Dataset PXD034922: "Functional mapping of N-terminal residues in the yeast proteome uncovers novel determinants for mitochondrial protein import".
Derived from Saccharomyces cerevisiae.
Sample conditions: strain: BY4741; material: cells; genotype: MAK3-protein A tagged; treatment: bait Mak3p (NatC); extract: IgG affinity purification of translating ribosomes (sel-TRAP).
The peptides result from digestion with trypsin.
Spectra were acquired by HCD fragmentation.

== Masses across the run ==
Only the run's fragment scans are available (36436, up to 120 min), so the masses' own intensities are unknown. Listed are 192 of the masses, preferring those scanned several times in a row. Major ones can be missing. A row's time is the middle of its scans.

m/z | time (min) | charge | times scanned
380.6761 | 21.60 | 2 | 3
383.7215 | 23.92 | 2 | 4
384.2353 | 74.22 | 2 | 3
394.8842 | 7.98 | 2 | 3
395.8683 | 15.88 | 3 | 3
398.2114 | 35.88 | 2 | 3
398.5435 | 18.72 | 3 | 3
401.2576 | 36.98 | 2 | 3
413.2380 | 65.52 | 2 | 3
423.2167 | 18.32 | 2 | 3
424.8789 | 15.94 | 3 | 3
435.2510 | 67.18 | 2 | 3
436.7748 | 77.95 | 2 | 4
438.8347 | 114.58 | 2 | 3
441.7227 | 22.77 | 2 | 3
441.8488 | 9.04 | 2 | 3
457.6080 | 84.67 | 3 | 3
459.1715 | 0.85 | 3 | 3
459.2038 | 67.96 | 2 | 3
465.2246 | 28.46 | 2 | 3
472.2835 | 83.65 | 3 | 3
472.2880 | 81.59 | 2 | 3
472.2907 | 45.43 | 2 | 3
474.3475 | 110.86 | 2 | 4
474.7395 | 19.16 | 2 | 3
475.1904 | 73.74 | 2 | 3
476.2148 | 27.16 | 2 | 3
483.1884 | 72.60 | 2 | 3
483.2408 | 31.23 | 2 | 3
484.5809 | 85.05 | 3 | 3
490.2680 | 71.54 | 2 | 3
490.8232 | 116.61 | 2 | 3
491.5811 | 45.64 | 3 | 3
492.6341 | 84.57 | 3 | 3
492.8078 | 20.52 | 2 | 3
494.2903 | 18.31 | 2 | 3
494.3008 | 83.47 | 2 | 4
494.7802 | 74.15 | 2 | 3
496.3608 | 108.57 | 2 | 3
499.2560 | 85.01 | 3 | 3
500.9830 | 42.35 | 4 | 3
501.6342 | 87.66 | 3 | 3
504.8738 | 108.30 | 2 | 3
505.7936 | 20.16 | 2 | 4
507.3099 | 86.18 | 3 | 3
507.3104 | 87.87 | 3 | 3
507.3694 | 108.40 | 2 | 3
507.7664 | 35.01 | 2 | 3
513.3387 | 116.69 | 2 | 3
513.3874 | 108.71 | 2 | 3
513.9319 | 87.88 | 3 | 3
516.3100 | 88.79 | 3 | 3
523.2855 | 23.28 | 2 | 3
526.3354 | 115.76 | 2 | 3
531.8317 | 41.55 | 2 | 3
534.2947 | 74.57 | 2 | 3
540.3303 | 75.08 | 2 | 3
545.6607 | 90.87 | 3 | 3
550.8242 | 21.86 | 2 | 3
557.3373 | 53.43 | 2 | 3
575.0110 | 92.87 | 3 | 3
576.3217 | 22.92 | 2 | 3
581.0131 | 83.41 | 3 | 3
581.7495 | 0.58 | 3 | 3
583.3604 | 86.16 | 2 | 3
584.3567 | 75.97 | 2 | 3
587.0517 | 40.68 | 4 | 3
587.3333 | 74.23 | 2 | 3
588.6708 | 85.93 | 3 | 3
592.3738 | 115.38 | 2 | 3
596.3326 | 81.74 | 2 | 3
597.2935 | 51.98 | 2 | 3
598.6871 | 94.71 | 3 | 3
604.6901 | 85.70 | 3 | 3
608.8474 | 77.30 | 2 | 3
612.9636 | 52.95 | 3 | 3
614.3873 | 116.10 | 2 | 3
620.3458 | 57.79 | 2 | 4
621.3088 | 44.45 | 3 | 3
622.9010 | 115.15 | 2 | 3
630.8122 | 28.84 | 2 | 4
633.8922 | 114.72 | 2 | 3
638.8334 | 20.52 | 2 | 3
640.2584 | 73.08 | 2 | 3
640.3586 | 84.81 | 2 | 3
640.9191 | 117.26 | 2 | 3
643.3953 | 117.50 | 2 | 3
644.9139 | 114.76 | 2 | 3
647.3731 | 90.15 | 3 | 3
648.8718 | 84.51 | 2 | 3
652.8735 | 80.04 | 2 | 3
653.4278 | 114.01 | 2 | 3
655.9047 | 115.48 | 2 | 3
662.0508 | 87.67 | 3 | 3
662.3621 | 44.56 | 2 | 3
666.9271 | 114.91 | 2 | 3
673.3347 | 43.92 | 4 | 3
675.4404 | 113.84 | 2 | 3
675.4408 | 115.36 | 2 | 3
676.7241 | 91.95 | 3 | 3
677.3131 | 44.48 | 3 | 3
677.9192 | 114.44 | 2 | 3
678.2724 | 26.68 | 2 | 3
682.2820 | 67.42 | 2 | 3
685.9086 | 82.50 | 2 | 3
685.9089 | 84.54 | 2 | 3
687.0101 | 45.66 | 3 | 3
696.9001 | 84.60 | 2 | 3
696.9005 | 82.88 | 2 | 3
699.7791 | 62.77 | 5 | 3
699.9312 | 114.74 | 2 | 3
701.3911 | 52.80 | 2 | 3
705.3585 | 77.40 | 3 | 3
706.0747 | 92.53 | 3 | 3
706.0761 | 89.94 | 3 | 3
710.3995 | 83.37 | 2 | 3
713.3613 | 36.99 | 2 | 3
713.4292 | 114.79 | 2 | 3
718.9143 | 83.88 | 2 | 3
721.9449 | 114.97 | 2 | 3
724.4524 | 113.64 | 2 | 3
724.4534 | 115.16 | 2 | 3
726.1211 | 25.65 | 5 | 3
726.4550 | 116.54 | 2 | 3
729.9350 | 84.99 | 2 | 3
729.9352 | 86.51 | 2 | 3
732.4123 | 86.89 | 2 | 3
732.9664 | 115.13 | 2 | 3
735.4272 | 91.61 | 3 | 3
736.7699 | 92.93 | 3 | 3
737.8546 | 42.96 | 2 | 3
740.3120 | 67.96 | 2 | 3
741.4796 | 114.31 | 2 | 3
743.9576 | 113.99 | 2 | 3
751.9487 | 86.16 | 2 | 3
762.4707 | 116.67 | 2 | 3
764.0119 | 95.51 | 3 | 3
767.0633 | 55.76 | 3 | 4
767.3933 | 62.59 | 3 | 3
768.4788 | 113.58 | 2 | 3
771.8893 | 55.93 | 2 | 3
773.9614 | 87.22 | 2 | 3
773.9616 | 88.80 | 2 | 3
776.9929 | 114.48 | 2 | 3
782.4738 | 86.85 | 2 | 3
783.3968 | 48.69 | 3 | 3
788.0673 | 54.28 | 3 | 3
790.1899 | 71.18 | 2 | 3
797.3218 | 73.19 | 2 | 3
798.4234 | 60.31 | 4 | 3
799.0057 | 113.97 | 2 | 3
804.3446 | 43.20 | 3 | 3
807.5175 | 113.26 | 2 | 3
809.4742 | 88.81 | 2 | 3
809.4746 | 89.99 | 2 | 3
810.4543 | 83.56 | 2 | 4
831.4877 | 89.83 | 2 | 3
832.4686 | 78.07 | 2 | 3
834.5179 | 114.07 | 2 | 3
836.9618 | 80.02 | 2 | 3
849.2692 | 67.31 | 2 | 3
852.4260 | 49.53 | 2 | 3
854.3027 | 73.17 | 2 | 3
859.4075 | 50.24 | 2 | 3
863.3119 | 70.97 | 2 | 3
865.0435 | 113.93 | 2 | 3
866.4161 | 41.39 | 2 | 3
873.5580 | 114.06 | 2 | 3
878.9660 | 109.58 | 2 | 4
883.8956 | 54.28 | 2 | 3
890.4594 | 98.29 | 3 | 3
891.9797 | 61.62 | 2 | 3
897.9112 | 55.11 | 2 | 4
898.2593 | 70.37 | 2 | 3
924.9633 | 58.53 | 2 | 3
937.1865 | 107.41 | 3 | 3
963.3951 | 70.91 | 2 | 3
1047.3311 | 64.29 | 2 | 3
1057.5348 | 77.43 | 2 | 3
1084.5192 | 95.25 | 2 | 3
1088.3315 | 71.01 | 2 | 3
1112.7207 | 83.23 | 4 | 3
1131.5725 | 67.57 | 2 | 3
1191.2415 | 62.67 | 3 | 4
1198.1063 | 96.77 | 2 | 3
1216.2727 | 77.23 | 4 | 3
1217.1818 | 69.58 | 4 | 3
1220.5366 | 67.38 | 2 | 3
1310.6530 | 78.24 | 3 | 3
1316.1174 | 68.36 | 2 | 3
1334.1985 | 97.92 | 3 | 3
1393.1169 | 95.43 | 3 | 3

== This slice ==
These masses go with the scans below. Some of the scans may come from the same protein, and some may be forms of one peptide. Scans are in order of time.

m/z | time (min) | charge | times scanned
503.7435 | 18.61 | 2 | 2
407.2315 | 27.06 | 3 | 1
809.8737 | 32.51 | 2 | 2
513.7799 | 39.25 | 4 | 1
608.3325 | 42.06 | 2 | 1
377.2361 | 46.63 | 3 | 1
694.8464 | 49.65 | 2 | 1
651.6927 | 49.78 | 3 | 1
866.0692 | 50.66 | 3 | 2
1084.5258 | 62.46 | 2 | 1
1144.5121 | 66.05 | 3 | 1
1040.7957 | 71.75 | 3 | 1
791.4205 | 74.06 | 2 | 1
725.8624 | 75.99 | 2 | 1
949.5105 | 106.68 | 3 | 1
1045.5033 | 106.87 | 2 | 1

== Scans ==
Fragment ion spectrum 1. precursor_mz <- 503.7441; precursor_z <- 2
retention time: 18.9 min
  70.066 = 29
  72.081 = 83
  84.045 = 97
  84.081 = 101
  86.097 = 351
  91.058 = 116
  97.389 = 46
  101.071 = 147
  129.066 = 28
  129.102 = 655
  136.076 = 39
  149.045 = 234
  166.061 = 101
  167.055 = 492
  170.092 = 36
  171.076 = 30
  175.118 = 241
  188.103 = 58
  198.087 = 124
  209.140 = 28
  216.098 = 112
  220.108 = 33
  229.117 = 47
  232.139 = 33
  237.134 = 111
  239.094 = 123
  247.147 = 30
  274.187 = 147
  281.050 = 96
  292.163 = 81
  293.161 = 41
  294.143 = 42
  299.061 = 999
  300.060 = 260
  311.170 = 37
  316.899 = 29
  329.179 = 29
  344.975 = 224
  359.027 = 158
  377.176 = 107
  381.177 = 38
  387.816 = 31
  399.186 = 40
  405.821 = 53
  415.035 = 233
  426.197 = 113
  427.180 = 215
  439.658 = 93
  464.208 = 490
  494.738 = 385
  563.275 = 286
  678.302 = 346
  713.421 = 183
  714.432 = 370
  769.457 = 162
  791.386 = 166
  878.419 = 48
Best hit: QSLDVSSDR - almost certain
Protein: Large ribosomal subunit protein uL24B (RPL26B, P53221) (or a close relative)
Matched peaks: y4 (464.208) | precursor-H2O 2+ (494.738) | imm L/I (86.097) | y6 (678.302) | y5 (563.275) | y1 (175.118) | b4-NH3 (427.180) | y7 (791.386) | a1 (101.071) | b2-H2O (198.087) | b4-H2O (426.197) | b2 (216.098) | y3 (377.176) | imm Q-NH3 (84.045) | imm V (72.081) | a2 (188.103) | y8 (878.419) | b3-H2O (311.170) | b3 (329.179)

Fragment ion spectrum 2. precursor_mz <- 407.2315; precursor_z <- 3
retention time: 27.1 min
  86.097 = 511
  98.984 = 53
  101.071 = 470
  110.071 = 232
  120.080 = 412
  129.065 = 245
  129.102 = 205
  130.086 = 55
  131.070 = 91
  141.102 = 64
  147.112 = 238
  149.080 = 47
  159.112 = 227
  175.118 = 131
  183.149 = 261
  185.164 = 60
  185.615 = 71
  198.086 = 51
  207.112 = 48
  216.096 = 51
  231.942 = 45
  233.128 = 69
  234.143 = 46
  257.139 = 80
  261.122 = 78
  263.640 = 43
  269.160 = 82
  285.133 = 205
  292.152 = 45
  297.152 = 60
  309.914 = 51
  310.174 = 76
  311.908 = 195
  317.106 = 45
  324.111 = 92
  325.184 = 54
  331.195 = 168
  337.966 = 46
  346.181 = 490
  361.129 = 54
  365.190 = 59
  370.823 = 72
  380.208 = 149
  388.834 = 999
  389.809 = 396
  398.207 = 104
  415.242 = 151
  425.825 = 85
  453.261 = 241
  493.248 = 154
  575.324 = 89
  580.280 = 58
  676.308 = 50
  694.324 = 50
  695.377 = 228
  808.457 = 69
Best hit: GASVPINLHPSK - almost certain
Protein: Large ribosomal subunit protein uL24B (RPL26B, P53221) (or a close relative)
Matched peaks: imm L/I (86.097) | a2 (101.071) | b2 (129.065) | y8 2+ (453.261) | y1 (147.112) | imm H (110.071) | y6 (695.377) | y1-H2O (129.102) | y3 (331.195) | int PINLH (575.324) | y7 (808.457) | b4-H2O (297.152) | int NLH (365.190) | y1-NH3 (130.086) | int PIN (325.184) | b3 (216.096) | b3-H2O (198.086) | y2 (234.143)

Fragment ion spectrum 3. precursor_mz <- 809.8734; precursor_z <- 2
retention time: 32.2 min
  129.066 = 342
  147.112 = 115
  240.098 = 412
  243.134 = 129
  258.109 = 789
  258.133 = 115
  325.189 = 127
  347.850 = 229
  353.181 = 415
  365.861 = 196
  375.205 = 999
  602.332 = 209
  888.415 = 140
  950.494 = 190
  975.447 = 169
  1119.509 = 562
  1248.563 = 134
Best hit: EQLEGSSGNN(+0.98)NIPMK - more likely than not; EQLEGSSGN(+0.98)NNIPMK - less likely
Protein: Eukaryotic initiation factor 4F subunit p150 (TIF4631, P39935)
Matched peaks (first sequence): y3 (375.205) | b2 (258.109) | y11 (1119.509) | b3-H2O (353.181) | b2-H2O (240.098) | y5 (602.332) | y9 (975.447) | y8 (888.415) | y12 (1248.563) | int LE (243.134) | y1 (147.112)

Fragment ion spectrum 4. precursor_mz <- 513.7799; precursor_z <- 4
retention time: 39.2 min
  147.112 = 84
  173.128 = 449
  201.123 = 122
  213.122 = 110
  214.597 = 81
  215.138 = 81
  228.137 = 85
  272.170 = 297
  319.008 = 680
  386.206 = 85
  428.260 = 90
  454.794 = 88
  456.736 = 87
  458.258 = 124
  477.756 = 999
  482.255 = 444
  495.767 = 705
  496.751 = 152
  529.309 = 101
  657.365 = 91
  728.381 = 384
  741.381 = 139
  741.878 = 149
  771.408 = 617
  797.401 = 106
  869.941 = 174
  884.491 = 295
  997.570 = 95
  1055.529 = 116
Best hit: ISLKEPEEEIINQERPK - almost certain
Protein: Uncharacterized protein YNL050C (YNL050C, P53952)
Matched peaks: y6 (771.408) | a2 (173.128) | y7 (884.491) | y14 2+ (869.941) | y12 2+ M+1 (741.878) | y12 2+ (741.381) | int SLKE (458.258) | b2 (201.123) | b9 (1055.529) | y13-NH3 2+ (797.401) | y4 (529.309) | y8 (997.570) | y5 (657.365) | y6 2+ (386.206) | y1 (147.112)

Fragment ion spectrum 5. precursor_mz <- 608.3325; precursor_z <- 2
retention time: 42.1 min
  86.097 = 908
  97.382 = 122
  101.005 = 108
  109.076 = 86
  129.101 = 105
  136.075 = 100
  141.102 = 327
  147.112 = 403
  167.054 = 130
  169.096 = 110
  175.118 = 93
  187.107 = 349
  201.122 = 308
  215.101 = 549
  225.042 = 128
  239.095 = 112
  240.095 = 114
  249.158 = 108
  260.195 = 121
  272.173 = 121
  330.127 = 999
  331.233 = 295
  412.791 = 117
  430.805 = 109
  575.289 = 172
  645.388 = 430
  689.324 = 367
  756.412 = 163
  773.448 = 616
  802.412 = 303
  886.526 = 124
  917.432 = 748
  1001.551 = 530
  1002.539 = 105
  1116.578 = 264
Best hit: VDDLQNSIALK - almost certain
Protein: Protein PAM1 (PAM1, P37304)
Matched peaks: b3 (330.127) | imm L/I (86.097) | y7 (773.448) | b2 (215.101) | y9 (1001.551) | y6 (645.388) | y1 (147.112) | a2 (187.107) | int SI (201.122) | y3 (331.233) | y10 (1116.578) | y7-NH3 (756.412) | y8 (886.526) | y2 (260.195) | y1-H2O (129.101)

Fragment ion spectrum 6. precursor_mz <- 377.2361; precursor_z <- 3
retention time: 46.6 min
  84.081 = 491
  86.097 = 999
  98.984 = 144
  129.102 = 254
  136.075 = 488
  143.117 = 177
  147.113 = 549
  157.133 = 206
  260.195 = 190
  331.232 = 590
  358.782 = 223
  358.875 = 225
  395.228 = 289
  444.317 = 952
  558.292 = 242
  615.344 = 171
Best hit: unidentified

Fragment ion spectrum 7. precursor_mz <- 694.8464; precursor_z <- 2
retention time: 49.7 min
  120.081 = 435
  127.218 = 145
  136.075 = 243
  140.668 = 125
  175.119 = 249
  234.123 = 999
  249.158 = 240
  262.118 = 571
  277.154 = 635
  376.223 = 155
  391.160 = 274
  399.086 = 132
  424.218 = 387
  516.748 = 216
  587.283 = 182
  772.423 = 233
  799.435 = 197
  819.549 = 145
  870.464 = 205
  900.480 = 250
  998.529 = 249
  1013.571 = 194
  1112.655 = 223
Best hit: NFEQALVYNYK - almost certain
Protein: Nucleolar complex-associated protein 3 (NOC3, Q07896)
Matched peaks: a2 (234.123) | b2 (262.118) | imm F (120.081) | y3 (424.218) | b3 (391.160) | y8 (998.529) | imm Y (136.075) | y7 (870.464) | y6 (799.435) | y4 (587.283) | int LVY (376.223)

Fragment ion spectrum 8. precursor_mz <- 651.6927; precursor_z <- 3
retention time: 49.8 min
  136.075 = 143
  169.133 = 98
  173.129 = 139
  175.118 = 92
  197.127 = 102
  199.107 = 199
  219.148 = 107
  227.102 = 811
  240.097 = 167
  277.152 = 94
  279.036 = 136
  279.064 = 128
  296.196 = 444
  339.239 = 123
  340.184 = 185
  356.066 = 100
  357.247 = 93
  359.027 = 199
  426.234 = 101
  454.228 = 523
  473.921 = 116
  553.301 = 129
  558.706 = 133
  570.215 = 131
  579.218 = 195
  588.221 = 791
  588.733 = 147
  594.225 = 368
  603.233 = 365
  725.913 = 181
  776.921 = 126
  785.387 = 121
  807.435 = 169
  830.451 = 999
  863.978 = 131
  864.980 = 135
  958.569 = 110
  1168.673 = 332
Best hit: PEIYGPQPLKPLNTVMR - highly likely
Protein: Target of rapamycin complex 1 subunit KOG1 (KOG1, P38873)
Matched peaks: y7 (830.451) | b2 (227.102) | y10 (1168.673) | a2 (199.107) | b3 (340.184) | y13 2+ (725.913) | y14 2+ (807.435) | imm Y (136.075) | y15 2+ (863.978) | b10-H2O 2+ (553.301) | int PLK (339.239) | b7 (785.387) | y8 (958.569) | int PLNT (426.234) | int IY (277.152) | y1 (175.118)

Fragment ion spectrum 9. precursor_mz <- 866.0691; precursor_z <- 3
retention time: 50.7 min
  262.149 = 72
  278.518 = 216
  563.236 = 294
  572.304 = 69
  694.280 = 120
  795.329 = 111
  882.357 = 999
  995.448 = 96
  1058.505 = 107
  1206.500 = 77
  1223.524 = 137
Best hit: LGTPSEDTVSAAATANNISTMGDESR at M+1 - highly likely
Protein: Protein PAM1 (PAM1, P37304)
Matched peaks: y8 (882.357) | y5 (563.236) | y11 (1223.524) | y6 (694.280) | y7 (795.329) | b11 (1058.505) | y9 (995.448) | y11-NH3 (1206.500) | y2 (262.149)

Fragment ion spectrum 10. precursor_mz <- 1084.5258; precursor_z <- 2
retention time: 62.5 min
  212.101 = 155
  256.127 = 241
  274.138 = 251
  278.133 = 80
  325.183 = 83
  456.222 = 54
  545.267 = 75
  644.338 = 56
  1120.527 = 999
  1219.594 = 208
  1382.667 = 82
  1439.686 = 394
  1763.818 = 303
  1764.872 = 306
Best hit: SSVMPNIGYVPGLTNNEYGR - highly likely
Protein: Protein PAM1 (PAM1, P37304)
Matched peaks: y10 (1120.527) | y13 (1439.686) | b3 (274.138) | b3-H2O (256.127) | y11 (1219.594) | int PN (212.101) | int PNI (325.183) | y12 (1382.667) | int PNIGY (545.267) | int PNIGYV (644.338) | int MPNI (456.222)

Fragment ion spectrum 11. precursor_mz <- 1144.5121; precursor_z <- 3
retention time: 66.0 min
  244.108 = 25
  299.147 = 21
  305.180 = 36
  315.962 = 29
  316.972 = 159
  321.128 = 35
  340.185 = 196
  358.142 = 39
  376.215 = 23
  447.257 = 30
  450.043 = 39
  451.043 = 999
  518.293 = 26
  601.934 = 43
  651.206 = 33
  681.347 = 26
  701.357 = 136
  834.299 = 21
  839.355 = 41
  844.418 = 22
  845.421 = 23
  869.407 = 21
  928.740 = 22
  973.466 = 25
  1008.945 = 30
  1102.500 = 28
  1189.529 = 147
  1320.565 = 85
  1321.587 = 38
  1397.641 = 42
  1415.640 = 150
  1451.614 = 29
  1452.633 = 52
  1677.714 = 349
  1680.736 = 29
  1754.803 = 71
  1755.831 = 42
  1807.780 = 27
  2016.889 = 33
Best hit: GWTDKLPTNEDGTPLEPEMMSEEYYAAASAK - almost certain
Protein: Eukaryotic initiation factor 4F subunit p150 (TIF4631, P39935)
Matched peaks: y15 (1677.714) | int PLE (340.185) | b13 (1415.640) | y11 (1189.529) | b6 (701.357) | y12 (1320.565) | b16 (1754.803) | b13-H2O (1397.641) | y15 2+ (839.355) | int PEM (358.142) | y3 (305.180) | y18 (2016.889) | y5 (447.257) | y18 2+ (1008.945) | y13 (1451.614) | y10 (1102.500) | y6 (518.293) | y7 (681.347) | y9 (973.466) | b2 (244.108) | y4 (376.215) | y8 M+1 (845.421) | y8 (844.418) | b16-NH3 2+ (869.407)

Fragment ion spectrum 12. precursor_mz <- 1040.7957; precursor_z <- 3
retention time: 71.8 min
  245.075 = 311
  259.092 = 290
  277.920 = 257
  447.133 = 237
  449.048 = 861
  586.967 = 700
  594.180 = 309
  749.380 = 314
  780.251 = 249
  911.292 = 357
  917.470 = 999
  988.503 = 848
Best hit: APPPKEEPAAPTSTATNMFSALMGESDDEE - about even
Protein: Eukaryotic initiation factor 4F subunit p150 (TIF4631, P39935), if the peptide is right
Matched peaks: b9 (917.470) | b10 (988.503) | y8 (911.292) | b7 (749.380) | int DE (245.075) | y2-H2O (259.092) | y7 (780.251) | int ESDD (447.133)

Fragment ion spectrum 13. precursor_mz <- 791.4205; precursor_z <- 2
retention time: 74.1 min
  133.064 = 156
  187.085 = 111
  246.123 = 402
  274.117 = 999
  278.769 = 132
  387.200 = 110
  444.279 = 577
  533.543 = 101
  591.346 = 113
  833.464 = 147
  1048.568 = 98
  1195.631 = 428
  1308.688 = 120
Best hit: SWIFNTEIFPTVK - almost certain
Protein: SAGA complex/NuA4 acetyltransferase complex subunit TRA1 (TRA1, P38811)
Matched peaks: b2 (274.117) | y4 (444.279) | y10 (1195.631) | a2 (246.123) | y7 (833.464) | y5 (591.346) | b3 (387.200) | y9 (1048.568)

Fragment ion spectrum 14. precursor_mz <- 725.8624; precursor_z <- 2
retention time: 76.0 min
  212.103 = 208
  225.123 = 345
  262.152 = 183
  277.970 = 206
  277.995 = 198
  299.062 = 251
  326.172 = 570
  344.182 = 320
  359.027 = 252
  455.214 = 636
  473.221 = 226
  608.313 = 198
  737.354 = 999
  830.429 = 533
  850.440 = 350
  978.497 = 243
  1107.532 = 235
Best hit: (+42.01)-SLTEQIEQFASR - almost certain
Protein: SAGA complex/NuA4 acetyltransferase complex subunit TRA1 (TRA1, P38811)
Matched peaks: y6 (737.354) | b4-H2O (455.214) | b3-H2O (326.172) | y7 (850.440) | b2-H2O (225.123) | b3 (344.182) | y8 (978.497) | y9 (1107.532) | b4 (473.221) | y5 (608.313) | y2 (262.152)

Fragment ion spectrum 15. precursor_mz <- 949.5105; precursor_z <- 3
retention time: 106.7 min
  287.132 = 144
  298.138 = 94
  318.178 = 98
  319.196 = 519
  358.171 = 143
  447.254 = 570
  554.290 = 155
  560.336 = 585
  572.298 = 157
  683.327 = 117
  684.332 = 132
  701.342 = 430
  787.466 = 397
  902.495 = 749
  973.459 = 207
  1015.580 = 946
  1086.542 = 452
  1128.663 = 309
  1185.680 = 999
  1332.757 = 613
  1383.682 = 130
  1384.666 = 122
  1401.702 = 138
Best hit: TGQATLEGSQLLDSLFGILDNIIQTAK - almost certain
Protein: Eukaryotic initiation factor 4F subunit p150 (TIF4631, P39935)
Matched peaks: y11 (1185.680) | y9 (1015.580) | y8 (902.495) | y12 (1332.757) | y5 (560.336) | y4 (447.254) | y3 (319.196) | b11 (1086.542) | b7 (701.342) | y7 (787.466) | y10 (1128.663) | b10 (973.459) | b6 (572.298) | b6-H2O (554.290) | b3 (287.132) | b4 (358.171) | b14 (1401.702) | b7-NH3 (684.332) | b14-H2O (1383.682) | b14-NH3 (1384.666) | b7-H2O (683.327) | int LFG (318.178)

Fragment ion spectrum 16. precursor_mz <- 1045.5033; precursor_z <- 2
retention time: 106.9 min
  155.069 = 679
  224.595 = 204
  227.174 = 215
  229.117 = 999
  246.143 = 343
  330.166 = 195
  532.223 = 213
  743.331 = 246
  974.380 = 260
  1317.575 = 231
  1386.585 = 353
Best hit: DLTDSPSEETLESVVELLN - highly likely
Protein: Eukaryotic initiation factor 4F subunit p150 (TIF4631, P39935)
Matched peaks: b2 (229.117) | b13-H2O (1386.585) | y2 (246.143) | b9 (974.380) | b12 (1317.575) | int LL (227.174) | b5 (532.223) | b3 (330.166)

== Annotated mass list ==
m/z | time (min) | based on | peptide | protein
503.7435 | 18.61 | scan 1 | QSLDVSSDR | RPL26B (or a close relative)
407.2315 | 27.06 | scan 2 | GASVPINLHPSK | RPL26B (or a close relative)
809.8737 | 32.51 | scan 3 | EQLEGSSGNN(+0.98)NIPMK (site uncertain) | TIF4631
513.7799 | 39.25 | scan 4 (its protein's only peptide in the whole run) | ISLKEPEEEIINQERPK | YNL050C (rests on one peptide)
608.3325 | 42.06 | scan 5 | VDDLQNSIALK | PAM1
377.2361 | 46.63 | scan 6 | unlabelled | -
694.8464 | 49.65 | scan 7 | NFEQALVYNYK | NOC3
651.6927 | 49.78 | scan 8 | PEIYGPQPLKPLNTVMR | KOG1
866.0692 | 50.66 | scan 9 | LGTPSEDTVSAAATANNISTMGDESR at M+1 | PAM1
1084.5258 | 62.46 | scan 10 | SSVMPNIGYVPGLTNNEYGR | PAM1
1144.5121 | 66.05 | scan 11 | GWTDKLPTNEDGTPLEPEMMSEEYYAAASAK | TIF4631
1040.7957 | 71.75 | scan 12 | APPPKEEPAAPTSTATNMFSALMGESDDEE (uncertain) | TIF4631, if the peptide is right
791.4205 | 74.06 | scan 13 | SWIFNTEIFPTVK | TRA1
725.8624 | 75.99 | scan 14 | (+42.01)-SLTEQIEQFASR | TRA1
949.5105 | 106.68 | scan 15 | TGQATLEGSQLLDSLFGILDNIIQTAK | TIF4631
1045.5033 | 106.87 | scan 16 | DLTDSPSEETLESVVELLN | TIF4631

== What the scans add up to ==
- Scans 1 and 2: 2 peptides of Large ribosomal subunit protein uL24B (RPL26B, P53221). These scans cover residues 4-12 and 92-103 of its 127 residues. Each could also come from a close relative.
- Scans 3, 11, 15 and 16: 4 peptides of Eukaryotic initiation factor 4F subunit p150 (TIF4631, P39935). These scans cover residues 226-240, 710-740, 774-792 and 805-831 of its 952 residues. Scan 12 may belong here too.
- Scans 5, 9 and 10: 3 peptides of Protein PAM1 (PAM1, P37304). These scans cover residues 362-372, 624-643 and 785-810 of its 830 residues.
- Scans 13 and 14: 2 peptides of SAGA complex/NuA4 acetyltransferase complex subunit TRA1 (TRA1, P38811). These scans cover residues 2-13 and 2358-2370 of its 3744 residues.